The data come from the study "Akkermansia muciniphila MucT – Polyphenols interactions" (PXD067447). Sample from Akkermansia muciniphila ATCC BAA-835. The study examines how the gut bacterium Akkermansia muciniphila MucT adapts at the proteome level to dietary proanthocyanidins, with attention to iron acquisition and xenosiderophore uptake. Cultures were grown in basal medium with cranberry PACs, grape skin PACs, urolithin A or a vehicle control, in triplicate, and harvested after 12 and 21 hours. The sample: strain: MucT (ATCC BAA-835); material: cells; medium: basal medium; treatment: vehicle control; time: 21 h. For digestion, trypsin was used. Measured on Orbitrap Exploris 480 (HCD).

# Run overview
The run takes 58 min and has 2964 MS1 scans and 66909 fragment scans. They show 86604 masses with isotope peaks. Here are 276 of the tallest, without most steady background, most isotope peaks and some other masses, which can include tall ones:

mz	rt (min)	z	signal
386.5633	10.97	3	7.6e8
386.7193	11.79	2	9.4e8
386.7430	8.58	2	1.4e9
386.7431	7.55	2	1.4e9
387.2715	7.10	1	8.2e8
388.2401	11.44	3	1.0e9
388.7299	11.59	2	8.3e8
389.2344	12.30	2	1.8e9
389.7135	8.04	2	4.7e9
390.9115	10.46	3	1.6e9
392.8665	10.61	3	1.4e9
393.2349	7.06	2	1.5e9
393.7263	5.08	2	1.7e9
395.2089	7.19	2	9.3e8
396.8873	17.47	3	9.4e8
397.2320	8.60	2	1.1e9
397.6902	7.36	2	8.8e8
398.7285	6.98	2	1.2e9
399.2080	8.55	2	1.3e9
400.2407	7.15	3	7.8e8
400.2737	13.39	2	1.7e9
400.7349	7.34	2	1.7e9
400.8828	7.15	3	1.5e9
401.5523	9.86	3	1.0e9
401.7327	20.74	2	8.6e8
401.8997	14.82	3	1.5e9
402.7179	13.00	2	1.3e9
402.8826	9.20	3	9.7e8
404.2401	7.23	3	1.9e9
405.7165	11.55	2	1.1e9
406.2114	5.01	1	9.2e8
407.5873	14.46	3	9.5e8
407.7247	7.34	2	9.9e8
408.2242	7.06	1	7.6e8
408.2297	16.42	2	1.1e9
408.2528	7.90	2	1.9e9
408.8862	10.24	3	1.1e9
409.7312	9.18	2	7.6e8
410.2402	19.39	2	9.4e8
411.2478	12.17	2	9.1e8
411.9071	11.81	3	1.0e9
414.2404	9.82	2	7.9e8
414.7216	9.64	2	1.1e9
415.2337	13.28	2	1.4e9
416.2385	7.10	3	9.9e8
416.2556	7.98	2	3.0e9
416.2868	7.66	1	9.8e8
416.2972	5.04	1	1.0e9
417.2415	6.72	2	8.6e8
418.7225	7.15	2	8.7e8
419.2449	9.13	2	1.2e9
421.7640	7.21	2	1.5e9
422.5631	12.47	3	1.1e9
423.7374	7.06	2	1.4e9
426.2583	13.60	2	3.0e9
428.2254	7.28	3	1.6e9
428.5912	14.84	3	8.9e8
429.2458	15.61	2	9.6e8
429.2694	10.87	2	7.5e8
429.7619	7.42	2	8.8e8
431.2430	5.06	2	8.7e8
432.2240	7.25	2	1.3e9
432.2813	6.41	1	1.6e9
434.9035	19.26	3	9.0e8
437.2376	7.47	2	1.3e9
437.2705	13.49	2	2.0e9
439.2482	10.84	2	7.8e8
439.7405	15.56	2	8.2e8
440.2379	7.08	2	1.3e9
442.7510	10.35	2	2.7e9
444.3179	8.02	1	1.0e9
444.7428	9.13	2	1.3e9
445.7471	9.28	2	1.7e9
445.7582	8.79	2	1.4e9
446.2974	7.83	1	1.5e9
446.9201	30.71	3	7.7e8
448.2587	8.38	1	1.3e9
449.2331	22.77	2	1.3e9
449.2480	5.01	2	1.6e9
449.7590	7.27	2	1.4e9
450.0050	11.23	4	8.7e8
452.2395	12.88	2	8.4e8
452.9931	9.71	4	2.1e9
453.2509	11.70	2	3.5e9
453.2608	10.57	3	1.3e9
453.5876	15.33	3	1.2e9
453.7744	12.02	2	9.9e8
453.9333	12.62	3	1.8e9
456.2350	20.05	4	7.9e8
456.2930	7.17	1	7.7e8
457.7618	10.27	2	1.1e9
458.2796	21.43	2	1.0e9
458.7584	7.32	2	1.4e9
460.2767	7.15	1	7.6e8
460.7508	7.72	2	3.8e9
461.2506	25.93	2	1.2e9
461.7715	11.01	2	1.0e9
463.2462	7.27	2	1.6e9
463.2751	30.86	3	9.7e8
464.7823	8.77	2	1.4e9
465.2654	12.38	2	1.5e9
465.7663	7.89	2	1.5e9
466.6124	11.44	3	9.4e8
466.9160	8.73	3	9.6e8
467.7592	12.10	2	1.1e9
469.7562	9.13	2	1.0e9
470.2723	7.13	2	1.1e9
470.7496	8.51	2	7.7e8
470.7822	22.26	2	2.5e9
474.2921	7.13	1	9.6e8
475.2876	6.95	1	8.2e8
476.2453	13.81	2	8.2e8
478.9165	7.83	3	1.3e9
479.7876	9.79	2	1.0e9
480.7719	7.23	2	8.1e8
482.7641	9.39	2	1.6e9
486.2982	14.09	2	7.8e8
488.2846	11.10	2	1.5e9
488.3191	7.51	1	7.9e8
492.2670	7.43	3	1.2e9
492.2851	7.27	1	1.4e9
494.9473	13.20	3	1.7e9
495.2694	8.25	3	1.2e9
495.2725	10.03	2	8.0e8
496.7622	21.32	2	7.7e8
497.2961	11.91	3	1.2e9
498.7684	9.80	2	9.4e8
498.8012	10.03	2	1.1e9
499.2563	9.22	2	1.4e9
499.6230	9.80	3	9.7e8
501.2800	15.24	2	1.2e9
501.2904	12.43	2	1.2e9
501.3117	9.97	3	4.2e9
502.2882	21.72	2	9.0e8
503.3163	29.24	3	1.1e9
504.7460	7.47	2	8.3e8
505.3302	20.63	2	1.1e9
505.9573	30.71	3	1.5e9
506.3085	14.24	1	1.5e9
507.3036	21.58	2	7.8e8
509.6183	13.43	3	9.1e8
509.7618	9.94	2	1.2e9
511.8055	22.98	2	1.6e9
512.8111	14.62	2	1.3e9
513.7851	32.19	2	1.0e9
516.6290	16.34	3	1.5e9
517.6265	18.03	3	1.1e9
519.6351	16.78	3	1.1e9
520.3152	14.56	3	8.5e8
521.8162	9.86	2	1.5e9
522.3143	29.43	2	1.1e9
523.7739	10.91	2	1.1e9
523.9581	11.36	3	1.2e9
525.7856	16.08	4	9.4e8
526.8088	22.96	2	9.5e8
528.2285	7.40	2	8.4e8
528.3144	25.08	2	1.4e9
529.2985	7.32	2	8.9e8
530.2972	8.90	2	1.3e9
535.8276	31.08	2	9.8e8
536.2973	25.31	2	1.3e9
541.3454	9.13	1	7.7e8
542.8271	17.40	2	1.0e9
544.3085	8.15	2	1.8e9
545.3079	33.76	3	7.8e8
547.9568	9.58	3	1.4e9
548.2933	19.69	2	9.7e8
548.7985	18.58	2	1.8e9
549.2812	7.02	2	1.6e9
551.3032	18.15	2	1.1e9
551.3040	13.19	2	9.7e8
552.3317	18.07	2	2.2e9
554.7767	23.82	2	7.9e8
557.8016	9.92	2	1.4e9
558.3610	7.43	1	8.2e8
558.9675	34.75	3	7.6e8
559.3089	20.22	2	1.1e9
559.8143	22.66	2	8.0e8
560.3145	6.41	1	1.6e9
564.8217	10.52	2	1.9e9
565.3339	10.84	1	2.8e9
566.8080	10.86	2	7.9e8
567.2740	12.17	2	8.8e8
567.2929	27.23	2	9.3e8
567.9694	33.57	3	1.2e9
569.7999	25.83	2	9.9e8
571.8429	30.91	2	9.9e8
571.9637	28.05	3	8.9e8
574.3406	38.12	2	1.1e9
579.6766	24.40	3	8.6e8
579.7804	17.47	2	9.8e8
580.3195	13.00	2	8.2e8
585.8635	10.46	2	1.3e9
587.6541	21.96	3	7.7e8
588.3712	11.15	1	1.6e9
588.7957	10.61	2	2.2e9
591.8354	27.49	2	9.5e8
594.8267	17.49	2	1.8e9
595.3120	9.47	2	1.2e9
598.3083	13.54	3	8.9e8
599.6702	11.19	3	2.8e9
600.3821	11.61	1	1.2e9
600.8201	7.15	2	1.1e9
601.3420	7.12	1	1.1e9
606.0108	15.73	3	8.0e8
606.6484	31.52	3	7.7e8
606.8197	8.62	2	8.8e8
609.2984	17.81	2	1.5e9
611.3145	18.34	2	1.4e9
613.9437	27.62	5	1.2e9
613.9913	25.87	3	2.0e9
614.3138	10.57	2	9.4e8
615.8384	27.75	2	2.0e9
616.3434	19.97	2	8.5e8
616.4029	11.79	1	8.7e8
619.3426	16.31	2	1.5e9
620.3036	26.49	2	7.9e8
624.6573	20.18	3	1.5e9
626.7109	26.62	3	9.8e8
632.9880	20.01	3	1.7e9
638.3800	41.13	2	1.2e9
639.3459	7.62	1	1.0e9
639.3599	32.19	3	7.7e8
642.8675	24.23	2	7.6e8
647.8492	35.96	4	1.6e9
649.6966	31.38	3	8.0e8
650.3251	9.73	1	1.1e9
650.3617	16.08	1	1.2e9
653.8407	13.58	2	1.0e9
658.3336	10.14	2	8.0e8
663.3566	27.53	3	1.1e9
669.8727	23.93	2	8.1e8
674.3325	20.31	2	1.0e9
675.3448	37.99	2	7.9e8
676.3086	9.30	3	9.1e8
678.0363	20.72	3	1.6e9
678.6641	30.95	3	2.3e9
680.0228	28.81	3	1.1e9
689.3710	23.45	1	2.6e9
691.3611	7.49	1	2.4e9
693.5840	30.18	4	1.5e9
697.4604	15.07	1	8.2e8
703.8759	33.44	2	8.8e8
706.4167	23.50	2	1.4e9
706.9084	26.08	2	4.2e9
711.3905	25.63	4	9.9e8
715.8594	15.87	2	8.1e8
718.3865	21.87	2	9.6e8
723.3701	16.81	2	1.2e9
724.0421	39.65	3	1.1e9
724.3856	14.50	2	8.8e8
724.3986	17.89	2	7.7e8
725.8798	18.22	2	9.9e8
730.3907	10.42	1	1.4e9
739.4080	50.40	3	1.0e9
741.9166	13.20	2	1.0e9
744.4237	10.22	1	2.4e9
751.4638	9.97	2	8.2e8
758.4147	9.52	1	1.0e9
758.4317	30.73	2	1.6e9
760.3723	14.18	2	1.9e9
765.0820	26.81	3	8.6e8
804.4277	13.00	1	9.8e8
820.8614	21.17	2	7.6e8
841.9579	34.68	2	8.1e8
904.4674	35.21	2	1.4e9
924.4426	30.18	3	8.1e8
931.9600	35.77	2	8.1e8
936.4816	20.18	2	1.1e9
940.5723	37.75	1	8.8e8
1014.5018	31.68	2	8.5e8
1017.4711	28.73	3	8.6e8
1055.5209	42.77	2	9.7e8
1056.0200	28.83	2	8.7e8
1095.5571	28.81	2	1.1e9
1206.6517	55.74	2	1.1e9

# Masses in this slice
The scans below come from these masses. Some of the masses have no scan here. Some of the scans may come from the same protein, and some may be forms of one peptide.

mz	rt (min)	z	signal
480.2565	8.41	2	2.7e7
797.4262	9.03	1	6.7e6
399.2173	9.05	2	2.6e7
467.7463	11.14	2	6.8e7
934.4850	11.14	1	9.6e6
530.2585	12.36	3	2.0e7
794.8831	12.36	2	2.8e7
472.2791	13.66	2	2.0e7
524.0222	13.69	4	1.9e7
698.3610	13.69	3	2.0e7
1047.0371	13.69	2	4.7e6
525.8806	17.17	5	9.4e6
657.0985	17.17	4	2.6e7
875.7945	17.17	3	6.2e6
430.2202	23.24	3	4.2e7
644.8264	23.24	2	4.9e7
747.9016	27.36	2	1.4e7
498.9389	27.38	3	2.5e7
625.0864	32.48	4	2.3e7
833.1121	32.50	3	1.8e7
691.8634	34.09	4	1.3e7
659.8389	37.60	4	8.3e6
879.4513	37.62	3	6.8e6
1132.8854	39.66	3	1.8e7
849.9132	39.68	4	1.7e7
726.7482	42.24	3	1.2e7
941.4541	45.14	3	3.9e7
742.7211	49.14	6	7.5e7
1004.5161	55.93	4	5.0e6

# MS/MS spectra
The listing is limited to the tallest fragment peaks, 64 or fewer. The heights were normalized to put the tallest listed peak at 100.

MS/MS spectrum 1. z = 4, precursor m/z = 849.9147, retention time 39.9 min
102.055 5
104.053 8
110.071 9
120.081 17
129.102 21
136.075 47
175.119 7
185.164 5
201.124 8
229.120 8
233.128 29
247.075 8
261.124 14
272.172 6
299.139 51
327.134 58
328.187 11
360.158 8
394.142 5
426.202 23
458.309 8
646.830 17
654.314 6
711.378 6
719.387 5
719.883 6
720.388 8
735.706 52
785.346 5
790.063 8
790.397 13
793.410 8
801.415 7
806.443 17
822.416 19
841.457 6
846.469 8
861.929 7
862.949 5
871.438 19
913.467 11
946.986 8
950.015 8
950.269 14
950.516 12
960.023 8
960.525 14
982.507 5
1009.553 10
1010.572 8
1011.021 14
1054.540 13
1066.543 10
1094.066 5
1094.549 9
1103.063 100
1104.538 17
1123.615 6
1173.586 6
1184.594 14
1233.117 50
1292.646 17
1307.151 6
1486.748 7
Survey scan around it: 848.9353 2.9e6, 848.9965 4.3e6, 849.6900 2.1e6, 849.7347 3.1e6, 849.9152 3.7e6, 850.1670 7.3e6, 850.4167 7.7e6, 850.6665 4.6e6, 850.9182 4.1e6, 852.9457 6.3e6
Labelled peaks: 175.119 (y1), 458.309 (y4), 846.469 (y8), 1066.543 (y10), 1292.646 (y12), 646.830 (y12²⁺), 1486.748 (y14), 793.410 (y15²⁺), 861.929 (y16²⁺), 946.986 (y18²⁺), 982.507 (y19²⁺), 1011.021 (y20²⁺), 1054.540 (y21²⁺), 1103.063 (y22²⁺), 735.706 (y22³⁺), 1184.594 (y23²⁺), 790.063 (y23³⁺), 1233.117 (y24²⁺), 822.416 (y24³⁺), 871.438 (y25³⁺), 327.134 (b2), 426.202 (b3), 654.314 (b5), 785.346 (b6), 1094.066 (y22-H2O²⁺), 1094.549 (y22-NH3²⁺), 299.139 (a2), 201.124 (internal LD-CO), 229.120 (internal LD), 233.128 (internal PY-CO), 247.075 (internal DM), 261.124 (internal PY), 328.187 (internal VLD), 360.158 (internal LDM), 394.142 (internal DMF), 102.055 (Imm-E), 104.053 (Imm-M), 110.071 (Imm-H), 120.081 (Imm-F), 136.075 (Imm-Y), 790.397 (y23³⁺ 13C)
Candidates:
* YYVLDMFPYPSGAGLHVGHPEGYTATDIVAR (prob. 0.99)

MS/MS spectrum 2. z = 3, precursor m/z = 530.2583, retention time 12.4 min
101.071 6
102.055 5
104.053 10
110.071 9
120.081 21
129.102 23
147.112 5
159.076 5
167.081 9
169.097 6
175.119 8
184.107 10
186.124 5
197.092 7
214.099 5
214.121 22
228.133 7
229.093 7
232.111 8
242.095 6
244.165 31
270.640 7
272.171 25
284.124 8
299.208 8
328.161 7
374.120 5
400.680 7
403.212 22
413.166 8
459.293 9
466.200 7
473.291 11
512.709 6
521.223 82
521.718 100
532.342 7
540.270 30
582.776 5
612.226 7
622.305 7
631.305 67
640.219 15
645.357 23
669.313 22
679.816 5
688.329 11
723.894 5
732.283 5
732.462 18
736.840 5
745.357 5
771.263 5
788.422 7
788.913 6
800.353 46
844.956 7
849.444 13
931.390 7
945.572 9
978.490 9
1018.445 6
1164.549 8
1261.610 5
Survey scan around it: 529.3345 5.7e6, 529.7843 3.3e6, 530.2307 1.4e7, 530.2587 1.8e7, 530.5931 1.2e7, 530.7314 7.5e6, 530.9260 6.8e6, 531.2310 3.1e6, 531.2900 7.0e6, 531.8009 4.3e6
Labelled peaks: 147.112 (y1), 244.165 (y2), 459.293 (y4), 645.357 (y6), 849.444 (y8), 978.490 (y9), 1164.549 (y11), 582.776 (y11²⁺), 1261.610 (y12), 631.305 (y12²⁺), 688.329 (y13²⁺), 745.357 (y14²⁺), 214.121 (b2), 328.161 (b3), 129.102 (y1-H2O), 622.305 (y12-H2O²⁺), 679.816 (y13-NH3²⁺), 736.840 (y14-NH3²⁺), 197.092 (b2-NH3), 186.124 (a2), 284.124 (internal PGE), 413.166 (internal PGEE), 102.055 (Imm-E), 120.081 (Imm-F)
Candidates:
* VNNPGEEGFDASKPK (prob. 0.99)
Probable co-eluting peptide: QMMEHMPR [z=2] - 175.119 (y1), 272.171 (y2), 403.212 (y3), 540.270 (y4), 669.313 (y5), 800.353 (y6), 931.390 (y7)

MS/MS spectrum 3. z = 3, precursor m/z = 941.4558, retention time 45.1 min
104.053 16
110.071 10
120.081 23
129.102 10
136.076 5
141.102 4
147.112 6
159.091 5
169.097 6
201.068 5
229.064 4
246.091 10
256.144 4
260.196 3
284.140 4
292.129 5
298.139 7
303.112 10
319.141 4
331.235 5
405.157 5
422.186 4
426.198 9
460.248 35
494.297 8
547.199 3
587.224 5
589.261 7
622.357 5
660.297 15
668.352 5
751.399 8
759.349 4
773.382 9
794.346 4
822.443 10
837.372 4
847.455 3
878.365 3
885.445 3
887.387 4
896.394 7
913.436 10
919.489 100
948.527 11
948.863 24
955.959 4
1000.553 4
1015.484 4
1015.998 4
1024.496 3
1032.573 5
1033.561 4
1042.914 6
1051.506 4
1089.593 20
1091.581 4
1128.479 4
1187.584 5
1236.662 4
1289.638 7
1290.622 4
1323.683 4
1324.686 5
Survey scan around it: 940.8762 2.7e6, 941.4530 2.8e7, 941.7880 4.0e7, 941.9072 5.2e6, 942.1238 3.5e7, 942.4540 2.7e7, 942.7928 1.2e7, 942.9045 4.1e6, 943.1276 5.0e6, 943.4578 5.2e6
Labelled peaks: 147.112 (y1), 260.196 (y2), 331.235 (y3), 494.297 (y4), 622.357 (y5), 751.399 (y6), 822.443 (y7), 919.489 (y8), 460.248 (y8²⁺), 1032.573 (y9), 1089.593 (y10), 1236.662 (y11), 1323.683 (y12), 246.091 (b2), 303.112 (b3), 913.436 (b8), 129.102 (y1-H2O), 1015.484 (y18-NH3²⁺), 229.064 (b2-NH3), 547.199 (b5-NH3), 759.349 (b7-NH3), 887.387 (b16-NH3²⁺), 885.445 (a8), 141.102 (internal PA-CO), 169.097 (internal PA), 292.129 (internal QY), 298.139 (internal PAE), 319.141 (internal NGF), 426.198 (internal PAEQ), 587.224 (internal PMGWD), 589.261 (internal PAEQY), 660.297 (internal PAEQYA), 104.053 (Imm-M), 110.071 (Imm-H), 120.081 (Imm-F), 136.076 (Imm-Y), 159.091 (Imm-W), 1324.686 (y12 13C)
Candidates:
* MNGFNVLHPMGWDSFGLPAEQYAIK (prob. 0.99)

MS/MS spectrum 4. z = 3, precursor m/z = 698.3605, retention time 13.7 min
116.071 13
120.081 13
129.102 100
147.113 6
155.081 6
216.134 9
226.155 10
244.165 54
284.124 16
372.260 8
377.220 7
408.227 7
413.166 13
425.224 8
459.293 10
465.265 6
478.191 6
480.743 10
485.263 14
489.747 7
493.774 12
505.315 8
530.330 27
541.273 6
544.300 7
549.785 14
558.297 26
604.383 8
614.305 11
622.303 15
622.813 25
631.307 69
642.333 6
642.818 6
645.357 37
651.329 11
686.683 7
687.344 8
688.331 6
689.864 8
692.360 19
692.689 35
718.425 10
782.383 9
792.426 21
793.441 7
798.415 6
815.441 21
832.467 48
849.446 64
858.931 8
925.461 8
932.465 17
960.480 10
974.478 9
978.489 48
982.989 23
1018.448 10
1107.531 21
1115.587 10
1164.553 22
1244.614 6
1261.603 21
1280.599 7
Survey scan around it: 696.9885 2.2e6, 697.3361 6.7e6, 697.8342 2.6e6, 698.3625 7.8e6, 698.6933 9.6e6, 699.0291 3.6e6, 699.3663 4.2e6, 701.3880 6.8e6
Compared with scan 2, this peptide measures about 504.31 Da heavier. The peaks in common include that scan's y4, y6, y8, y9, y11, y12, y12²⁺ and y13²⁺. Shifted by that mass: scan 2's b2 to 718.425 (b6 here), b3 to 832.467 (b7 here).
Labelled peaks: 147.113 (y1), 244.165 (y2), 372.260 (y3), 459.293 (y4), 530.330 (y5), 645.357 (y6), 792.426 (y7), 849.446 (y8), 425.224 (y8²⁺), 978.489 (y9), 489.747 (y9²⁺), 1107.531 (y10), 1164.553 (y11), 1261.603 (y12), 631.307 (y12²⁺), 688.331 (y13²⁺), 858.931 (y16²⁺), 932.465 (y17²⁺), 982.989 (y18²⁺), 377.220 (b3), 505.315 (b4), 604.383 (b5), 718.425 (b6), 832.467 (b7), 465.265 (b8²⁺), 493.774 (b9²⁺), 1115.587 (b10), 558.297 (b10²⁺), 622.813 (b11²⁺), 651.329 (b12²⁺), 782.383 (b14²⁺), 925.461 (b17²⁺), 129.102 (y1-H2O), 226.155 (y2-H2O), 960.480 (y9-H2O), 480.743 (y9-H2O²⁺), 622.303 (y12-H2O²⁺), 974.478 (y18-NH3²⁺), 815.441 (b7-NH3), 408.227 (b7-NH3²⁺), 485.263 (b9-NH3²⁺), 549.785 (b10-NH3²⁺), 614.305 (b11-NH3²⁺), 642.818 (b12-NH3²⁺), 692.360 (p-H2O³⁺), 692.689 (p-NH3³⁺), 155.081 (internal PG), 216.134 (internal SK), 284.124 (internal PGE), 413.166 (internal PGEE), 120.081 (Imm-F)
Candidates:
* KTFKVNNPGEEGFDASKPK (prob. 0.99)

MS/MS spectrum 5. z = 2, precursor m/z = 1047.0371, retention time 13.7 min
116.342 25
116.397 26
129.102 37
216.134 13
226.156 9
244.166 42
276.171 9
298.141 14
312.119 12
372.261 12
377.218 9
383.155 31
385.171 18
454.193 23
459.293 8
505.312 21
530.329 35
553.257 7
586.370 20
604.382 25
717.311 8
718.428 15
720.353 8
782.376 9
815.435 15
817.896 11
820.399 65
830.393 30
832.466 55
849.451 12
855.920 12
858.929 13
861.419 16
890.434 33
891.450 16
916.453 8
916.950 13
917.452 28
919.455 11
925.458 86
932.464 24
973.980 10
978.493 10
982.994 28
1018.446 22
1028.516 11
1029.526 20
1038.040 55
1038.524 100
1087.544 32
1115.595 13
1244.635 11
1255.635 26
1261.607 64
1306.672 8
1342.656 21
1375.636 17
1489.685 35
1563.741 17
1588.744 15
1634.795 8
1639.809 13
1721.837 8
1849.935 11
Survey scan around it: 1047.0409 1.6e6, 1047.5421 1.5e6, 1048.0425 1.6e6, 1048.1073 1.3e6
The same neutral mass as scan 4, in a different charge state and at about the same time. Shared peaks include scan 4's y4, y5, y8, y9, y12, y16²⁺, y17²⁺ and y18²⁺.
Labelled peaks: 244.166 (y2), 372.261 (y3), 459.293 (y4), 530.329 (y5), 849.451 (y8), 978.493 (y9), 1261.607 (y12), 1375.636 (y13), 1489.685 (y14), 1588.744 (y15), 858.929 (y16²⁺), 932.464 (y17²⁺), 982.994 (y18²⁺), 377.218 (b3), 505.312 (b4), 604.382 (b5), 718.428 (b6), 832.466 (b7), 1115.595 (b10), 1244.635 (b11), 1563.741 (b14), 782.376 (b14²⁺), 1634.795 (b15), 817.896 (b15²⁺), 1721.837 (b16), 861.419 (b16²⁺), 1849.935 (b17), 925.458 (b17²⁺), 973.980 (b18²⁺), 129.102 (y1-H2O), 226.156 (y2-H2O), 586.370 (b5-H2O), 815.435 (b7-NH3), 916.453 (b17-H2O²⁺), 916.950 (b17-NH3²⁺), 1038.040 (p-H2O²⁺), 1038.524 (p-NH3²⁺), 216.134 (internal SK), 276.171 (internal FK), 917.452 (b17-NH3²⁺ 13C)
Candidates:
* KTFKVNNPGEEGFDASKPK (prob. 0.99)

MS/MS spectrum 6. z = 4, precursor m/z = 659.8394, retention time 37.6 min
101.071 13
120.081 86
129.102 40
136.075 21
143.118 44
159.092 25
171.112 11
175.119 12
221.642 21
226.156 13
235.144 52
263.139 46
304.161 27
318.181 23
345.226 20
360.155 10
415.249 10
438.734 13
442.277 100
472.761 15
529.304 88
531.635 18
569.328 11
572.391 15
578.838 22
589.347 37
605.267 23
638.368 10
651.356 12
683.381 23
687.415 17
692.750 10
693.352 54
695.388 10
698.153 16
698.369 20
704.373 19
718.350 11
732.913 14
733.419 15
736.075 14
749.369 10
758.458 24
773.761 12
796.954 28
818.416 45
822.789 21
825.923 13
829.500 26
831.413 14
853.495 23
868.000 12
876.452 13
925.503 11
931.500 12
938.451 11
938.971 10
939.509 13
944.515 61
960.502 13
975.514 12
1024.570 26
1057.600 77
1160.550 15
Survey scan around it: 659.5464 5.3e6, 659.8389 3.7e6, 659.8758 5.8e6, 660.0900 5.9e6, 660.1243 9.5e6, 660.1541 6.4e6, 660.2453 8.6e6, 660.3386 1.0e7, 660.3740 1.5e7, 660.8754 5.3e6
Labelled peaks: 175.119 (y1), 304.161 (y2), 605.267 (y4), 718.350 (y5), 1160.550 (y8), 693.352 (y10²⁺), 831.413 (y12²⁺), 938.451 (y14²⁺), 129.102 (b2²⁺), 876.452 (b7), 438.734 (b7²⁺), 360.155 (internal PFD), 101.071 (Imm-Q), 120.081 (Imm-F), 136.075 (Imm-Y), 159.092 (Imm-W)
Candidates:
* KKPYPFDVFEPKWQQIWDER (prob. 0.99)
Probable co-eluting peptide: GLFLIDKDGIVRHQLINDFPLGR [z=4] - 171.112 (b2), 318.181 (b3), 345.226 (y3), 442.277 (y4), 589.347 (y5), 704.373 (y6), 818.416 (y7), 931.500 (y8)

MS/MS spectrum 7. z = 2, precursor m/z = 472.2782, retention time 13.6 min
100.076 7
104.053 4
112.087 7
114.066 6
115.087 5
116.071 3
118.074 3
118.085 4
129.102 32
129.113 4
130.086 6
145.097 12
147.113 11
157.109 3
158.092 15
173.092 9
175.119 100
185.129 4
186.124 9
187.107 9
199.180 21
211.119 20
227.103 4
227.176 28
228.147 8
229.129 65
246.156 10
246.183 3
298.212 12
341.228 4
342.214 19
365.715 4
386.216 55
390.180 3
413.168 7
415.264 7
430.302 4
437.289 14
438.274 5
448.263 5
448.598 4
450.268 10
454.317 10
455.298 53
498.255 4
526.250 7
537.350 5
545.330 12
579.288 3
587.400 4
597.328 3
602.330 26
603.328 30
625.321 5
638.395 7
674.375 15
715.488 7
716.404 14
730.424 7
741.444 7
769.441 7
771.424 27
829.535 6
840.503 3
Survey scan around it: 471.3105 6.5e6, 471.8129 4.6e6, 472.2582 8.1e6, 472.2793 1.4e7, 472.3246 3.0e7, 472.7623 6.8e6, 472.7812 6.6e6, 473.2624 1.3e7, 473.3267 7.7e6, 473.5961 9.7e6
Labelled peaks: 175.119 (y1), 603.328 (y5), 716.404 (y6), 228.147 (b2), 341.228 (b3), 438.274 (b4), 537.350 (b5), 638.395 (b6), 769.441 (b7), 157.109 (y1-H2O), 158.092 (y1-NH3), 390.180 (y3-NH3), 211.119 (b2-NH3), 741.444 (a7), 104.053 (Imm-M), 112.087 (Imm-R-NH3), 129.113 (Imm-R)
Candidates:
* ARIPVTMR (prob. 0.99)

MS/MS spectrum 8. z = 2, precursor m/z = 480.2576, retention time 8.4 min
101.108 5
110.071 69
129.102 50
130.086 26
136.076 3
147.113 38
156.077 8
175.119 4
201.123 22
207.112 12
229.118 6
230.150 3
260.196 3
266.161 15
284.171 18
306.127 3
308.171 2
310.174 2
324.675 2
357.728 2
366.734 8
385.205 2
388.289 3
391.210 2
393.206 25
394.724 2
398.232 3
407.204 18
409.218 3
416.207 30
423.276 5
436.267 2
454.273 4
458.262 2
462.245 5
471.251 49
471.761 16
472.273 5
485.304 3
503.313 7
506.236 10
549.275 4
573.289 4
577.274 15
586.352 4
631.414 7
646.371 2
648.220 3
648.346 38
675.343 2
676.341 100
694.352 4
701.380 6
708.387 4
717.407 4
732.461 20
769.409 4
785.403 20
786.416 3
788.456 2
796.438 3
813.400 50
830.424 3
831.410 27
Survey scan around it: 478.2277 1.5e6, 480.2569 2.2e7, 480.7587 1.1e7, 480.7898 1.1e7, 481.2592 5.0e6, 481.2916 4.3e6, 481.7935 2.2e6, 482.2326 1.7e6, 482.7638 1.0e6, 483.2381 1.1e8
Labelled peaks: 147.113 (y1), 284.171 (y2), 454.273 (y4), 391.210 (b3), 506.236 (b4), 577.274 (b5), 676.341 (b6), 813.400 (b7), 407.204 (b7²⁺), 129.102 (y1-H2O), 130.086 (y1-NH3), 266.161 (y2-H2O), 436.267 (y4-H2O), 207.112 (a2), 549.275 (a5), 648.346 (a6), 785.403 (a7), 471.251 (p-H2O²⁺), 308.171 (internal AVH), 101.108 (Imm-K), 110.071 (Imm-H)
Candidates:
* SFRDAVHK (prob. 0.99)
Probable co-eluting peptide: DLTKDKIK [z=2] - 229.118 (b2), 260.196 (y2), 388.289 (y3), 458.262 (b4), 573.289 (b5), 631.414 (y5), 701.380 (b6), 732.461 (y6)

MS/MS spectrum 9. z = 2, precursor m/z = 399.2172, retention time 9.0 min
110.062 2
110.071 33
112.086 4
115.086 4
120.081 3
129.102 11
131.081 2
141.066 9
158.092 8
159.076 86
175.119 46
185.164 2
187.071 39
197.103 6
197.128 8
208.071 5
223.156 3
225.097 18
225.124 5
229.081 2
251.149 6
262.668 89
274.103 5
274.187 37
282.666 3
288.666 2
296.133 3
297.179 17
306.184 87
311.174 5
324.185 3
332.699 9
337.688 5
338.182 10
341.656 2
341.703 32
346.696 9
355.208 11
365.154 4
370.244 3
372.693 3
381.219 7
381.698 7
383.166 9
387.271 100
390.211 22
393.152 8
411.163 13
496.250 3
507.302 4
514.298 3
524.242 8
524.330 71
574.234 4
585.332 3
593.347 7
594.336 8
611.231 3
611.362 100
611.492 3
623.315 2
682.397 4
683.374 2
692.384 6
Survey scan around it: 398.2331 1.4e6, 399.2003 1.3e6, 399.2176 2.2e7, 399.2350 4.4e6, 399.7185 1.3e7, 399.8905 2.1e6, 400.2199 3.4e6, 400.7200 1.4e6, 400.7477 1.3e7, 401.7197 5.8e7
Labelled peaks: 175.119 (y1), 274.187 (y2), 387.271 (y3), 524.330 (y4), 262.668 (y4²⁺), 611.362 (y5), 306.184 (y5²⁺), 682.397 (y6), 341.703 (y6²⁺), 187.071 (b2), 274.103 (b3), 411.163 (b4), 524.242 (b5), 623.315 (b6), 158.092 (y1-NH3), 370.244 (y3-NH3), 507.302 (y4-NH3), 593.347 (y5-H2O), 594.336 (y5-NH3), 297.179 (y5-H2O²⁺), 332.699 (y6-H2O²⁺), 393.152 (b4-H2O), 159.076 (a2), 383.166 (a4), 496.250 (a5), 390.211 (p-H2O²⁺), 197.103 (internal SH-CO), 223.156 (internal HL-CO), 225.097 (internal SH), 251.149 (internal HL), 296.133 (internal ASH), 338.182 (internal SHL), 110.071 (Imm-H), 112.086 (Imm-R-NH3)
Candidates:
* DASHLVR (prob. 0.99)

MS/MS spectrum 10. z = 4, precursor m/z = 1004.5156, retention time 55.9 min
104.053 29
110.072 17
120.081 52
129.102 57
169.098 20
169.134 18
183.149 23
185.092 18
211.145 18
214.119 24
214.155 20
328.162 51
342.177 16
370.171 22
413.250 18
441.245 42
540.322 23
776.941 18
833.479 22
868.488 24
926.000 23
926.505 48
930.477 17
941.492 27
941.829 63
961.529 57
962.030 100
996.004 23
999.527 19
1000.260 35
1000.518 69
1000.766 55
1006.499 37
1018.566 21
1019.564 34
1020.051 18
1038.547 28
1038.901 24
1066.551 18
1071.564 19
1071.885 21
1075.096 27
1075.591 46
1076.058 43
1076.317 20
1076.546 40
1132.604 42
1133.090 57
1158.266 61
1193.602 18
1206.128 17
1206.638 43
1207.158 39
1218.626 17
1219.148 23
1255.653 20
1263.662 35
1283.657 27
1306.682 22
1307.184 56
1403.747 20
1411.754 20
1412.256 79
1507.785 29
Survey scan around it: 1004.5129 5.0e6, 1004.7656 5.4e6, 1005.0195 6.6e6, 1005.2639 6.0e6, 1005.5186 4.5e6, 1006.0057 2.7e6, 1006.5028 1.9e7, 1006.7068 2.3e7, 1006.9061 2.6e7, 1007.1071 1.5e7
Labelled peaks: 868.488 (y16²⁺), 926.000 (y17²⁺), 961.529 (y18²⁺), 1075.096 (y20²⁺), 1132.604 (y21²⁺), 1206.128 (y22²⁺), 1306.682 (y24²⁺), 1411.754 (y26²⁺), 941.492 (y26³⁺), 214.119 (b2), 328.162 (b3), 441.245 (b4), 540.322 (b5), 1006.499 (b9), 413.250 (a4), 342.177 (internal NNI), 104.053 (Imm-M), 110.072 (Imm-H), 120.081 (Imm-F), 926.505 (y17²⁺ 13C), 941.829 (y26³⁺ 13C), 962.030 (y18²⁺ 13C), 1075.591 (y20²⁺ 13C), 1206.638 (y22²⁺ 13C), 1307.184 (y24²⁺ 13C), 1412.256 (y26²⁺ 13C)
Candidates:
* VNNIVFMGMGEPLSNFDNLADALEIITSHRGLEIGAR picked at isotope +1 (prob. 0.80)
* another sequence or form (prob. 0.20)

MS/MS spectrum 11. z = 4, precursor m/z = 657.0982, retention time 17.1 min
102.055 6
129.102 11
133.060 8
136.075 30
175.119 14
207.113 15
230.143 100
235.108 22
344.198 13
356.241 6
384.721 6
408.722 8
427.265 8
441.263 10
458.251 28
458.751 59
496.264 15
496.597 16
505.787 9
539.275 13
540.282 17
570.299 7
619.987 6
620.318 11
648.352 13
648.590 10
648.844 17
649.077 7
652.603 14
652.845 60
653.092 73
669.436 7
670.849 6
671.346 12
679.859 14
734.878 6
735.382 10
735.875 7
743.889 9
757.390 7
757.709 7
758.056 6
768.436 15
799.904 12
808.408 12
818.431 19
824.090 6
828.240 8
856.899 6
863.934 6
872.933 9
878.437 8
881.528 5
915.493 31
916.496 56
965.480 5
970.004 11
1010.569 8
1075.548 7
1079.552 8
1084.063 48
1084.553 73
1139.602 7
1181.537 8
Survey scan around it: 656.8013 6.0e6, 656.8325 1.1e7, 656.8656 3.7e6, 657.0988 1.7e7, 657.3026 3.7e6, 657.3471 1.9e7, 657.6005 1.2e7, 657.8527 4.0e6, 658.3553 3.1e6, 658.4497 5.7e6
Labelled peaks: 175.119 (y1), 230.143 (y3²⁺), 344.198 (y5²⁺), 408.722 (y6²⁺), 679.859 (y11²⁺), 743.889 (y12²⁺), 496.264 (y12³⁺), 808.408 (y13²⁺), 539.275 (y13³⁺), 872.933 (y14²⁺), 619.987 (y15³⁺), 757.390 (y19³⁺), 356.241 (b3), 768.436 (b7), 384.721 (b7²⁺), 881.528 (b8), 441.263 (b8²⁺), 1010.569 (b9), 505.787 (b9²⁺), 1139.602 (b10), 570.299 (b10²⁺), 970.004 (b17²⁺), 1084.063 (b19²⁺), 1084.553 (y8-NH3), 670.849 (y11-H2O²⁺), 671.346 (y11-NH3²⁺), 734.878 (y12-H2O²⁺), 735.382 (y12-NH3²⁺), 799.904 (y13-NH3²⁺), 863.934 (y14-H2O²⁺), 1075.548 (b19-NH3²⁺), 652.603 (p-H2O⁴⁺), 652.845 (p-NH3⁴⁺), 102.055 (Imm-E), 496.597 (y12³⁺ 13C), 620.318 (y15³⁺ 13C), 653.092 (p-NH3⁴⁺ 13C)
Candidates:
* KARPVSELEEQGLSREEIDQRR (prob. 0.90)

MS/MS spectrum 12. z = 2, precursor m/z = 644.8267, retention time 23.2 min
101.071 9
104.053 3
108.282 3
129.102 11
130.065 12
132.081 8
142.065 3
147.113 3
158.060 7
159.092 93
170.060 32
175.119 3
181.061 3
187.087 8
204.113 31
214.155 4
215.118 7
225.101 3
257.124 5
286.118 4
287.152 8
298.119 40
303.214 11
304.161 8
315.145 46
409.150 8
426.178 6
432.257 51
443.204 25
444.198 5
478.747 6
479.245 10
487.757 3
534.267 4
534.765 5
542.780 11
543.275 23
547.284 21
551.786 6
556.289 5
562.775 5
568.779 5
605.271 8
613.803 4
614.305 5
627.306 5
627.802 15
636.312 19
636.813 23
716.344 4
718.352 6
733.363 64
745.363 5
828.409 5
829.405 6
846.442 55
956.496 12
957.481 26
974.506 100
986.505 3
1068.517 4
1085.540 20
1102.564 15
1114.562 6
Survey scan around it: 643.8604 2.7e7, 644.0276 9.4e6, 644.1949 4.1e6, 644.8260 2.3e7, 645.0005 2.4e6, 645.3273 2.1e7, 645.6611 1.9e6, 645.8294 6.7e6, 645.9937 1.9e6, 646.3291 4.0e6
Labelled peaks: 147.113 (y1), 303.214 (y2), 432.257 (y3), 547.284 (y4), 733.363 (y5), 846.442 (y6), 974.506 (y7), 487.757 (y7²⁺), 1102.564 (y8), 551.786 (y8²⁺), 315.145 (b2), 443.204 (b3), 556.289 (b4), 129.102 (y1-H2O), 956.496 (y7-H2O), 957.481 (y7-NH3), 478.747 (y7-H2O²⁺), 479.245 (y7-NH3²⁺), 1085.540 (y8-NH3), 542.780 (y8-H2O²⁺), 543.275 (y8-NH3²⁺), 298.119 (b2-NH3), 426.178 (b3-NH3), 287.152 (a2), 636.312 (p-NH3²⁺), 257.124 (internal QQ), 101.071 (Imm-Q), 159.092 (Imm-W), 636.813 (p-NH3²⁺ 13C)
Candidates:
* WQQIWDERK (prob. 0.99)

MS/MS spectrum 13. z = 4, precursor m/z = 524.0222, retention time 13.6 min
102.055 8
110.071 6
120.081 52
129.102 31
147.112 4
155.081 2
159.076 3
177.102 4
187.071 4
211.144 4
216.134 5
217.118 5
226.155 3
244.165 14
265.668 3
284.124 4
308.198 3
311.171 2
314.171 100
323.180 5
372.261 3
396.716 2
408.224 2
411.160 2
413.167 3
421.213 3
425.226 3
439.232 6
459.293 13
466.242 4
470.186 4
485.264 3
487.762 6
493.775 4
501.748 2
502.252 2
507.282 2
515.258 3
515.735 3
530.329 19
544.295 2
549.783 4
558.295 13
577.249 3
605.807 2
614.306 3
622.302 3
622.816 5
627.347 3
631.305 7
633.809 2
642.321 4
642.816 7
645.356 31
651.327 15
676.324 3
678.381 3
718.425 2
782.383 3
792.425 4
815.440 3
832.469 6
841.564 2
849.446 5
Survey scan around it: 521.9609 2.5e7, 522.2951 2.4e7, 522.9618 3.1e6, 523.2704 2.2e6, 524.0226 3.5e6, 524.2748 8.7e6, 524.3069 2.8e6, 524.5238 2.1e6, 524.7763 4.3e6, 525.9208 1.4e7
Same neutral mass as scan 4, in a different charge state and at about the same time. Recurring here: that scan's y3, y4, y5, y6, y7, y8, y8²⁺ and y12²⁺.
Labelled peaks: 147.112 (y1), 244.165 (y2), 372.261 (y3), 459.293 (y4), 530.329 (y5), 265.668 (y5²⁺), 645.356 (y6), 323.180 (y6²⁺), 792.425 (y7), 396.716 (y7²⁺), 849.446 (y8), 425.226 (y8²⁺), 631.305 (y12²⁺), 718.425 (b6), 832.469 (b7), 493.775 (b9²⁺), 558.295 (b10²⁺), 622.816 (b11²⁺), 651.327 (b12²⁺), 129.102 (y1-H2O), 226.155 (y2-H2O), 627.347 (y6-H2O), 622.302 (y12-H2O²⁺), 815.440 (b7-NH3), 408.224 (b7-NH3²⁺), 485.264 (b9-NH3²⁺), 549.783 (b10-NH3²⁺), 614.306 (b11-NH3²⁺), 642.321 (b12-H2O²⁺), 642.816 (b12-NH3²⁺), 155.081 (internal PG), 159.076 (internal AS), 187.071 (internal GE), 216.134 (internal SK), 284.124 (internal PGE), 413.167 (internal PGEE), 470.186 (internal PGEEG), 102.055 (Imm-E), 120.081 (Imm-F)
Candidates:
* KTFKVNNPGEEGFDASKPK (prob. 0.99)

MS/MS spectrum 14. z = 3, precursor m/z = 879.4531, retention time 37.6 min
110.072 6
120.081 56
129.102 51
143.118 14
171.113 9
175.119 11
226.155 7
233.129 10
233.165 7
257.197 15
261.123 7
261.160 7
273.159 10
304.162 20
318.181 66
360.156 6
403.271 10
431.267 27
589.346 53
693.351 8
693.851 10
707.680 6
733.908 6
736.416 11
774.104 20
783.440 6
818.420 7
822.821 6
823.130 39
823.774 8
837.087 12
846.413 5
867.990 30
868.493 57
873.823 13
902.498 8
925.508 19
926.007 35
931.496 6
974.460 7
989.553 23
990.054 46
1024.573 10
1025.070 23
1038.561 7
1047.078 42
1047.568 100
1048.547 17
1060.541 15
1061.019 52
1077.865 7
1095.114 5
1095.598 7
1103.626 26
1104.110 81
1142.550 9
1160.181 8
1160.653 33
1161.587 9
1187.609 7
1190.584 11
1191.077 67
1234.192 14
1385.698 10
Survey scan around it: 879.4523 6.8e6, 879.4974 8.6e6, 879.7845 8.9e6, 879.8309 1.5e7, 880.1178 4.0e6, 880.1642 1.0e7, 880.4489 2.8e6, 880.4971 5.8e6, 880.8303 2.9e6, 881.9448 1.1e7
The same neutral mass as scan 6, in a different charge state and at about the same time. The peaks in common include that scan's b2²⁺, y1, y2 and y10²⁺.
Labelled peaks: 175.119 (y1), 304.162 (y2), 846.413 (y6), 974.460 (y7), 1385.698 (y10), 693.351 (y10²⁺), 257.197 (b2), 129.102 (b2²⁺), 120.081 (Imm-F), 693.851 (y10²⁺ 13C)
Candidates:
* KKPYPFDVFEPKWQQIWDER (prob. 0.90)
Probable co-eluting peptide: GLFLIDKDGIVRHQLINDFPLGR [z=3] - 171.113 (b2), 318.181 (b3), 431.267 (b4), 589.346 (y5), 818.420 (y7), 902.498 (b8), 931.496 (y8)

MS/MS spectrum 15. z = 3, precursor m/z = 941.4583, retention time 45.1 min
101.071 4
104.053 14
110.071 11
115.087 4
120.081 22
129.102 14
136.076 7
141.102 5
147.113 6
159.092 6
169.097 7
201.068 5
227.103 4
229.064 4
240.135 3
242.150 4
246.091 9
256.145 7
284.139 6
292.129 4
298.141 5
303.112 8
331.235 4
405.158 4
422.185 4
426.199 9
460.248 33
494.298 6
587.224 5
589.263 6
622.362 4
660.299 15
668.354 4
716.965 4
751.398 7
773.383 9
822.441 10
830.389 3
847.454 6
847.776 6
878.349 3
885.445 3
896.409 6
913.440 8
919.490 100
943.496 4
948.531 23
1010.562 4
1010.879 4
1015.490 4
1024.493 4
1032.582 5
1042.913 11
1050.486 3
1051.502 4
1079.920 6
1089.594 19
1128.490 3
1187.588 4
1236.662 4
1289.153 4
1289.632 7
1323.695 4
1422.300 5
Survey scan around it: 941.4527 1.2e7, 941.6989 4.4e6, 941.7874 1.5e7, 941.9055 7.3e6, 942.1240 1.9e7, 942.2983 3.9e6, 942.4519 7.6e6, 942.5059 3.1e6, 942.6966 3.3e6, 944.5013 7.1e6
The same precursor as scan 3 and at about the same time. Recurring here: that scan's y6, y7, y8, y8²⁺, y9, y10, y11 and y12.
Labelled peaks: 147.113 (y1), 331.235 (y3), 494.298 (y4), 622.362 (y5), 751.398 (y6), 822.441 (y7), 919.490 (y8), 460.248 (y8²⁺), 1032.582 (y9), 1089.594 (y10), 1236.662 (y11), 1323.695 (y12), 246.091 (b2), 303.112 (b3), 913.440 (b8), 129.102 (y1-H2O), 229.064 (b2-NH3), 896.409 (b8-NH3), 885.445 (a8), 141.102 (internal PA-CO), 169.097 (internal PA), 292.129 (internal QY), 298.141 (internal PAE), 426.199 (internal PAEQ), 589.263 (internal PAEQY), 660.299 (internal PAEQYA), 101.071 (Imm-Q), 104.053 (Imm-M), 110.071 (Imm-H), 120.081 (Imm-F), 136.076 (Imm-Y), 159.092 (Imm-W)
Candidates:
* MNGFNVLHPMGWDSFGLPAEQYAIK (prob. 0.99)

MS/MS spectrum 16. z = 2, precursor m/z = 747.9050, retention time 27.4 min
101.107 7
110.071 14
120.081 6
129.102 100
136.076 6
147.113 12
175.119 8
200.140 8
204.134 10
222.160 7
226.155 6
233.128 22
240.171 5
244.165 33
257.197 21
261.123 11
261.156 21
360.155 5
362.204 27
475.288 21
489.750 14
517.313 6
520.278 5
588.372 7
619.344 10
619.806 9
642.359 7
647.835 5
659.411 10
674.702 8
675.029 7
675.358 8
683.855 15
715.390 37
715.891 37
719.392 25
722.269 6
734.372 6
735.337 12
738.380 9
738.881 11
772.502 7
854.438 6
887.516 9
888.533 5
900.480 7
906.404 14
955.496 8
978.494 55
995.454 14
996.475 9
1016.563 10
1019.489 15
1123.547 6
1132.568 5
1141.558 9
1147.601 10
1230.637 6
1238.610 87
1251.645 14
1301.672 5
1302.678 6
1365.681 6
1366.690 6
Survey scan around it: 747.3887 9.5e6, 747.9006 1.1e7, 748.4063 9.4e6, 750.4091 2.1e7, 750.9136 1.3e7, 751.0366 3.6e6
Labelled peaks: 147.113 (y1), 244.165 (y2), 520.278 (y4), 619.344 (y5), 734.372 (y6), 978.494 (y8), 489.750 (y8²⁺), 1141.558 (y9), 1238.610 (y10), 619.806 (y10²⁺), 683.855 (y11²⁺), 257.197 (b2), 517.313 (b4), 1251.645 (b10), 129.102 (y1-H2O), 226.155 (y2-H2O), 1123.547 (y9-H2O), 240.171 (b2-NH3), 101.107 (a1), 360.155 (internal PFD), 735.337 (internal PFDVFE), 120.081 (Imm-F), 136.076 (Imm-Y)
Candidates:
* KKPYPFDVFEPK (prob. 0.99)

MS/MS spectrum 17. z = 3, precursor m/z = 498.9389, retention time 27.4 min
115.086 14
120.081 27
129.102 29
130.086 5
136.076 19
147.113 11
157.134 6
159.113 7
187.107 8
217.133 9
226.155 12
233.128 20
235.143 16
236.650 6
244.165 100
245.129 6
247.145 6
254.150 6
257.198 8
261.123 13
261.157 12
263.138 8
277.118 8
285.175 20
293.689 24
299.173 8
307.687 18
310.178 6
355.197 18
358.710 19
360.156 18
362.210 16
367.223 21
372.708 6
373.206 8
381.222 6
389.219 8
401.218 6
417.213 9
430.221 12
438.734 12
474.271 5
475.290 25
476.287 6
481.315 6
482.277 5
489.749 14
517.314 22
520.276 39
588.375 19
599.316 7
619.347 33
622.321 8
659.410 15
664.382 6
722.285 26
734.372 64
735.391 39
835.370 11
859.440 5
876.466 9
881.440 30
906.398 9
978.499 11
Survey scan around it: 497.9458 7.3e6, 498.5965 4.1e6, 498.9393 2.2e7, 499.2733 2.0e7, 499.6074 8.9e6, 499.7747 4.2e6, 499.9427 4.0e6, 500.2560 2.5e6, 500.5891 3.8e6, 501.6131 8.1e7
Same neutral mass as scan 16, in a different charge state and at about the same time. Recurring here: scan 16's b4, y1, y2, y4, y5, y6, y8 and y8²⁺.
Labelled peaks: 147.113 (y1), 244.165 (y2), 373.206 (y3), 187.107 (y3²⁺), 520.276 (y4), 619.347 (y5), 310.178 (y5²⁺), 734.372 (y6), 881.440 (y7), 978.499 (y8), 489.749 (y8²⁺), 257.198 (b2), 129.102 (b2²⁺), 517.314 (b4), 307.687 (b5²⁺), 381.222 (b6²⁺), 876.466 (b7), 438.734 (b7²⁺), 130.086 (y1-NH3), 226.155 (y2-H2O), 355.197 (y3-H2O), 299.173 (b5-NH3²⁺), 372.708 (b6-NH3²⁺), 859.440 (b7-NH3), 430.221 (b7-NH3²⁺), 217.133 (internal PF-CO), 233.128 (internal PY-CO), 245.129 (internal PF), 247.145 (internal VF), 261.123 (internal PY), 277.118 (internal FE), 360.156 (internal PFD), 389.219 (internal KPY), 120.081 (Imm-F), 136.076 (Imm-Y)
Candidates:
* KKPYPFDVFEPK (prob. 0.99)

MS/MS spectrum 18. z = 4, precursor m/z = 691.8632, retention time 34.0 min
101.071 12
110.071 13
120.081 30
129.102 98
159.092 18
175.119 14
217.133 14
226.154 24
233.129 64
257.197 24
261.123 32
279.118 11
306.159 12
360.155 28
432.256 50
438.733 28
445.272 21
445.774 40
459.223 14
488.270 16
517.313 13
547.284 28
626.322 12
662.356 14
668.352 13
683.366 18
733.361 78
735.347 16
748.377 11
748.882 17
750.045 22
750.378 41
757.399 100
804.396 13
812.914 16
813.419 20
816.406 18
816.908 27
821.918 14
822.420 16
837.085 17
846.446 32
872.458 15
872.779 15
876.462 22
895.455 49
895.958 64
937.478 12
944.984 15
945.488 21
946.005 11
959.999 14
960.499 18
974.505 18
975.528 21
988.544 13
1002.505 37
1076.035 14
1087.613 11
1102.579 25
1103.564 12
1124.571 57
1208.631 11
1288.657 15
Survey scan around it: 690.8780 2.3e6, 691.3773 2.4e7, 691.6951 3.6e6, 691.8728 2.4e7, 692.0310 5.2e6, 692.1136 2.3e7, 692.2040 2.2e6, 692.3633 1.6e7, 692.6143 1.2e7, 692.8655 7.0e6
Compared with scan 14, the neutral mass is about 128.09 Da heavier. Shared peaks include scan 14's b2 and b2²⁺. Moved by the same mass, divided by the ion's charge: that scan's y2 to 432.256 (y3 here), y6 to 974.505 (y7 here), y10²⁺ to 757.399 (y11²⁺ here).
Labelled peaks: 432.256 (y3), 547.284 (y4), 733.361 (y5), 846.446 (y6), 974.505 (y7), 1288.657 (y9), 757.399 (y11²⁺), 821.918 (y12²⁺), 895.455 (y13²⁺), 944.984 (y14²⁺), 1002.505 (y15²⁺), 1076.035 (y16²⁺), 1124.571 (y17²⁺), 750.045 (y17³⁺), 804.396 (y18³⁺), 257.197 (b2), 129.102 (b2²⁺), 517.313 (b4), 876.462 (b7), 438.733 (b7²⁺), 975.528 (b8), 488.270 (b8²⁺), 626.322 (b10²⁺), 895.958 (b14²⁺), 959.999 (b15²⁺), 748.882 (y11-NH3²⁺), 812.914 (y12-H2O²⁺), 226.154 (internal KP), 233.129 (internal PY-CO), 261.123 (internal PY), 360.155 (internal PFD), 459.223 (internal PFDV), 668.352 (internal PKWQQ), 101.071 (Imm-Q), 120.081 (Imm-F), 159.092 (Imm-W), 750.378 (y17³⁺ 13C), 813.419 (y12-H2O²⁺ 13C), 822.420 (y12²⁺ 13C), 945.488 (y14²⁺ 13C), 960.499 (b15²⁺ 13C)
Candidates:
* KKPYPFDVFEPKWQQIWDERK (prob. 0.99)

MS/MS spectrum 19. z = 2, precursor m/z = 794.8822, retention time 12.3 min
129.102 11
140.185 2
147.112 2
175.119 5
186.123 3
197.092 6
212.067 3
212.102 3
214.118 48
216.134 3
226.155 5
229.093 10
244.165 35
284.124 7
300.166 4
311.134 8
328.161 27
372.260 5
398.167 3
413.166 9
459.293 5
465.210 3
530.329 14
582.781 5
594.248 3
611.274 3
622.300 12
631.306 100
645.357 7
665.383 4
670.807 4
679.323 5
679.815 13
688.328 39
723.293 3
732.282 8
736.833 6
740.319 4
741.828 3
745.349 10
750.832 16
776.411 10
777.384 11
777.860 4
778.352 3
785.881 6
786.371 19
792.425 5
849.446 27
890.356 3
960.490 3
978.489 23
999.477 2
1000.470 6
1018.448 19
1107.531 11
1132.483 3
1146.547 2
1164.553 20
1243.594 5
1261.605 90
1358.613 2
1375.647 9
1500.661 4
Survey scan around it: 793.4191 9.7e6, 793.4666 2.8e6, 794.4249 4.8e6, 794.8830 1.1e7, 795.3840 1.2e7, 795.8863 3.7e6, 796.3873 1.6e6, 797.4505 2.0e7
The same neutral mass as scan 2, at another charge and at about the same time. Recurring here: scan 2's y8, y9, y11, y11²⁺, y12, y12²⁺, y13²⁺ and y14²⁺.
Labelled peaks: 147.112 (y1), 244.165 (y2), 372.260 (y3), 459.293 (y4), 530.329 (y5), 645.357 (y6), 792.425 (y7), 849.446 (y8), 978.489 (y9), 1107.531 (y10), 1164.553 (y11), 582.781 (y11²⁺), 1261.605 (y12), 631.306 (y12²⁺), 1375.647 (y13), 688.328 (y13²⁺), 745.349 (y14²⁺), 214.118 (b2), 328.161 (b3), 611.274 (b6), 740.319 (b7), 129.102 (y1-H2O), 226.155 (y2-H2O), 1146.547 (y11-H2O), 1243.594 (y12-H2O), 622.300 (y12-H2O²⁺), 1358.613 (y13-NH3), 679.323 (y13-H2O²⁺), 679.815 (y13-NH3²⁺), 736.833 (y14-NH3²⁺), 197.092 (b2-NH3), 311.134 (b3-NH3), 465.210 (b5-NH3), 594.248 (b6-NH3), 723.293 (b7-NH3), 186.123 (a2), 300.166 (a3), 785.881 (p-H2O²⁺), 786.371 (p-NH3²⁺), 212.102 (internal NP), 216.134 (internal SK), 229.093 (internal NN), 284.124 (internal PGE), 398.167 (internal NPGE), 413.166 (internal PGEE)
Candidates:
* VNNPGEEGFDASKPK (prob. 0.99)

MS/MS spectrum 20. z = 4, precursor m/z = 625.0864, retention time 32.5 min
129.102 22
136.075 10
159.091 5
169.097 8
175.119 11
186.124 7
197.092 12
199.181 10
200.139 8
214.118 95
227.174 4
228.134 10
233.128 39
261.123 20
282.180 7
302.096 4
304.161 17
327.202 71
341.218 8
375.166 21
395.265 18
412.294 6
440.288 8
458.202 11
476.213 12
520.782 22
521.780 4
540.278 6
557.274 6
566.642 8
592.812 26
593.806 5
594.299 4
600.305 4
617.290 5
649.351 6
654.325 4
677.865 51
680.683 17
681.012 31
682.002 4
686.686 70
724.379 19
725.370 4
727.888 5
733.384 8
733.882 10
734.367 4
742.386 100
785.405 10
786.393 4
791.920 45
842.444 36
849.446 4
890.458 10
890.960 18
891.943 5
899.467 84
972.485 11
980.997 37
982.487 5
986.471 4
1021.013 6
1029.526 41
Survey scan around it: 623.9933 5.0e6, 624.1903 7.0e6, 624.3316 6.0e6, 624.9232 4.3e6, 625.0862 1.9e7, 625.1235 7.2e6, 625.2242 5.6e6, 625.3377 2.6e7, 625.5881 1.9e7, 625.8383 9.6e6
Labelled peaks: 175.119 (y1), 304.161 (y2), 617.290 (y5), 592.812 (y9²⁺), 649.351 (y10²⁺), 677.865 (y11²⁺), 742.386 (y12²⁺), 791.920 (y13²⁺), 842.444 (y14²⁺), 899.467 (y15²⁺), 980.997 (y16²⁺), 1029.526 (y17²⁺), 686.686 (y17³⁺), 724.379 (y18³⁺), 214.118 (b2), 327.202 (b3), 440.288 (b4), 733.384 (y12-H2O²⁺), 890.458 (y15-H2O²⁺), 890.960 (y15-NH3²⁺), 972.485 (y16-NH3²⁺), 1021.013 (y17-NH3²⁺), 197.092 (b2-NH3), 186.124 (a2), 412.294 (a4), 199.181 (internal LI-CO), 200.139 (internal NL-CO), 227.174 (internal LI), 228.134 (internal NL), 233.128 (internal PY-CO), 261.123 (internal PY), 341.218 (internal NLI), 375.166 (internal PYN), 476.213 (internal PYNT), 136.075 (Imm-Y), 159.091 (Imm-W), 733.882 (y12-H2O²⁺ 13C)
Candidates:
* VNLIPYNTVEGLPWKRPSEER (prob. 0.99)

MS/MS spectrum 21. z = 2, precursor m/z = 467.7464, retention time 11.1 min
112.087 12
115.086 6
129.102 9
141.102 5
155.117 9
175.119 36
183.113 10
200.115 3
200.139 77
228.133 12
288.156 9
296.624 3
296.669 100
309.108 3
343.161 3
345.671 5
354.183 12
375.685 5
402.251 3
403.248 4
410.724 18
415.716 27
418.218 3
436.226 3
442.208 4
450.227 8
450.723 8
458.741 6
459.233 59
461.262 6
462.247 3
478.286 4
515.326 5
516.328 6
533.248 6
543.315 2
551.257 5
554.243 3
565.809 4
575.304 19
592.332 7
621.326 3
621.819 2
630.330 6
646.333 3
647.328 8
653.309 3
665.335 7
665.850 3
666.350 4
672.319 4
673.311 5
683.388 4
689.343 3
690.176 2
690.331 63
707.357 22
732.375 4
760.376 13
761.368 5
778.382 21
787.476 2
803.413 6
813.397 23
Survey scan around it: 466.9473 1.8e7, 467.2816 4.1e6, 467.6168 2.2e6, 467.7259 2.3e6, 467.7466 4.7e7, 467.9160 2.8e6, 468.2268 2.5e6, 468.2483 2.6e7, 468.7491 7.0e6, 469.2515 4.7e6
Labelled peaks: 175.119 (y1), 478.286 (y3), 592.332 (y4), 296.669 (y4²⁺), 707.357 (y5), 354.183 (y5²⁺), 410.724 (y6²⁺), 228.133 (b2), 343.161 (b3), 760.376 (b6), 461.262 (y3-NH3), 575.304 (y4-NH3), 288.156 (y4-NH3²⁺), 689.343 (y5-H2O), 690.331 (y5-NH3), 345.671 (y5-NH3²⁺), 803.413 (y6-NH3), 200.139 (a2), 732.375 (a6), 458.741 (p-H2O²⁺), 459.233 (p-NH3²⁺), 418.218 (internal NFR), 533.248 (internal DNFR), 112.087 (Imm-R-NH3)
Candidates:
* NIDNFRR (prob. 0.99)

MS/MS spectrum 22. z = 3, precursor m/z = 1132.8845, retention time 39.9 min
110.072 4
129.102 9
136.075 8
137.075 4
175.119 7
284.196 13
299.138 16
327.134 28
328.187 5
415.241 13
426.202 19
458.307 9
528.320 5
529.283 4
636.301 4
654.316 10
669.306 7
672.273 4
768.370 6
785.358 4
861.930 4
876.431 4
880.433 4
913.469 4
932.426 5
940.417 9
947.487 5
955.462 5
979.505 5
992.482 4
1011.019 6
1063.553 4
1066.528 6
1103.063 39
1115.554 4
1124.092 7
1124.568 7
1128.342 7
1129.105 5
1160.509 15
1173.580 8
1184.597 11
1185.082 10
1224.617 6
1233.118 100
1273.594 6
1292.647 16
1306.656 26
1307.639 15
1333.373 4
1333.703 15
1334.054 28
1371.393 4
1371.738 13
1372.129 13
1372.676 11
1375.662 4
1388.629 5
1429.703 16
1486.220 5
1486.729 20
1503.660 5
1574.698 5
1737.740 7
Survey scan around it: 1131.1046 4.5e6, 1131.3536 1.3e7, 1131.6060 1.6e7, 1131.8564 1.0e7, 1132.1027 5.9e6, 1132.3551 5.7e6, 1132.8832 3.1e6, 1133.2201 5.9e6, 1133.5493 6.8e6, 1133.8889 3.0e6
Same neutral mass as scan 1, in a different charge state and at about the same time. Shared peaks include that scan's y4, y12, y14, y16²⁺, y20²⁺, y22²⁺, y23²⁺ and y24²⁺.
Labelled peaks: 175.119 (y1), 458.307 (y4), 1292.647 (y12), 1429.703 (y13), 1486.729 (y14), 861.930 (y16²⁺), 1011.019 (y20²⁺), 1103.063 (y22²⁺), 1184.597 (y23²⁺), 1233.118 (y24²⁺), 1306.656 (y25²⁺), 1486.220 (y28²⁺), 327.134 (b2), 426.202 (b3), 654.316 (b5), 785.358 (b6), 932.426 (b7), 1224.617 (y24-NH3²⁺), 636.301 (b5-H2O), 299.138 (a2), 284.196 (internal IVA), 328.187 (internal VLD), 110.072 (Imm-H), 136.075 (Imm-Y)
Candidates:
* YYVLDMFPYPSGAGLHVGHPEGYTATDIVAR (prob. 0.90)

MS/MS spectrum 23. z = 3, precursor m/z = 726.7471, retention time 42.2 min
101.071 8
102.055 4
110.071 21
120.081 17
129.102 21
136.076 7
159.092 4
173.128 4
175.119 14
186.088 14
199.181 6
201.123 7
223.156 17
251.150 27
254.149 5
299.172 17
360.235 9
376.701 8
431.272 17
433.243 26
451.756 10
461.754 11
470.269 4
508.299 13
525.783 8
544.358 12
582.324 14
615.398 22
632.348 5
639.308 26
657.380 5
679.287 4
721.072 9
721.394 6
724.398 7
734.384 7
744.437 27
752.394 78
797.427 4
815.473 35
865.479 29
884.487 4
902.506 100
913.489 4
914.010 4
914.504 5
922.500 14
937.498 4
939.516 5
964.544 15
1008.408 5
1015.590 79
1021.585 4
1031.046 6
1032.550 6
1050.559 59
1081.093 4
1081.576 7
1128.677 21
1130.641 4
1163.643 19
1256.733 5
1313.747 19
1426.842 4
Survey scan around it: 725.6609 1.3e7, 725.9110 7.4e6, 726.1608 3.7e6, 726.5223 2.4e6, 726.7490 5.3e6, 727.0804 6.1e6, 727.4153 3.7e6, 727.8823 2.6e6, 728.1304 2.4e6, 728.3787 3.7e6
Labelled peaks: 175.119 (y1), 360.235 (y3), 431.272 (y4), 544.358 (y5), 615.398 (y6), 744.437 (y7), 815.473 (y8), 902.506 (y9), 451.756 (y9²⁺), 1015.590 (y10), 508.299 (y10²⁺), 1128.677 (y11), 1256.733 (y12), 1313.747 (y13), 657.380 (y13²⁺), 1426.842 (y14), 964.544 (y19²⁺), 251.150 (b2), 639.308 (b6), 752.394 (b7), 376.701 (b7²⁺), 865.479 (b8), 433.243 (b8²⁺), 922.500 (b9), 461.754 (b9²⁺), 1050.559 (b10), 525.783 (b10²⁺), 1163.643 (b11), 582.324 (b11²⁺), 884.487 (y9-H2O), 734.384 (b7-H2O), 1032.550 (b10-H2O), 223.156 (a2), 724.398 (a7), 721.072 (p-NH3³⁺), 173.128 (internal LS-CO), 186.088 (internal GQ), 201.123 (internal LS), 299.172 (internal IGQ), 101.071 (Imm-Q), 102.055 (Imm-E), 110.071 (Imm-H)
Candidates:
* HLTTGEIIGQILSAEAIAGKR (prob. 0.99)

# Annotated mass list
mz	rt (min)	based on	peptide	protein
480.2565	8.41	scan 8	SFRDAVHK	rlmN
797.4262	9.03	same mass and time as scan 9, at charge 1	DASHLVR	rlmN
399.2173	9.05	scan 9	DASHLVR	rlmN
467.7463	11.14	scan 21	NIDNFRR	leuS
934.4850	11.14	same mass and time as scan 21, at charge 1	NIDNFRR	leuS
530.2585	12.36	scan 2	VNNPGEEGFDASKPK	leuS
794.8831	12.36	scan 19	VNNPGEEGFDASKPK	leuS
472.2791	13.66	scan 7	ARIPVTMR	rlmN
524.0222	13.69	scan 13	KTFKVNNPGEEGFDASKPK	leuS
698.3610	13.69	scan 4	KTFKVNNPGEEGFDASKPK	leuS
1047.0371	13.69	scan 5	KTFKVNNPGEEGFDASKPK	leuS
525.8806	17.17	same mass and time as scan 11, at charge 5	KARPVSELEEQGLSREEIDQRR	leuS
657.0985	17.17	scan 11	KARPVSELEEQGLSREEIDQRR	leuS
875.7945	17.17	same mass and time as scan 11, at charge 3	KARPVSELEEQGLSREEIDQRR	leuS
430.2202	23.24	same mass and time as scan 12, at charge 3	WQQIWDERK	leuS
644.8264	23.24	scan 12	WQQIWDERK	leuS
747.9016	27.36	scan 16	KKPYPFDVFEPK	leuS
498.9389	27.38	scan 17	KKPYPFDVFEPK	leuS
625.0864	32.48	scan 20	VNLIPYNTVEGLPWKRPSEER	rlmN
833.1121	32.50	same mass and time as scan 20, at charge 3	VNLIPYNTVEGLPWKRPSEER	rlmN
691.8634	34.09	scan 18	KKPYPFDVFEPKWQQIWDERK	leuS
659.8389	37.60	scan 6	KKPYPFDVFEPKWQQIWDER	leuS
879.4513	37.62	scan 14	KKPYPFDVFEPKWQQIWDER	leuS
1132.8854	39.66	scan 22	YYVLDMFPYPSGAGLHVGHPEGYTATDIVAR	leuS
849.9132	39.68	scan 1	YYVLDMFPYPSGAGLHVGHPEGYTATDIVAR	leuS
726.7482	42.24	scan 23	HLTTGEIIGQILSAEAIAGKR	rlmN
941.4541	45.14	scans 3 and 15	MNGFNVLHPMGWDSFGLPAEQYAIK	leuS
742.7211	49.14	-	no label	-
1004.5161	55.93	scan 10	VNNIVFMGMGEPLSNFDNLADALEIITSHRGLEIGAR picked at isotope +1 (uncertain)	rlmN, if the peptide is right

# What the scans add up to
- Scans 1, 2, 3, 4, 5, 6, 11, 12, 13, 14, 15, 16, 17, 18, 19, 21 and 22: 10 peptides of Leucine--tRNA ligase (leuS, B2UM29). These scans cover residues 5-74, 78-102, 114-120 and 164-185 of its 857 residues.
- Scans 7, 8, 9, 20 and 23: 5 peptides of Probable dual-specificity RNA methyltransferase RlmN (rlmN, B2UNF2). These scans cover residues 138-158, 278-284, 293-313 and 316-331 of its 359 residues. Scan 10 may belong here too.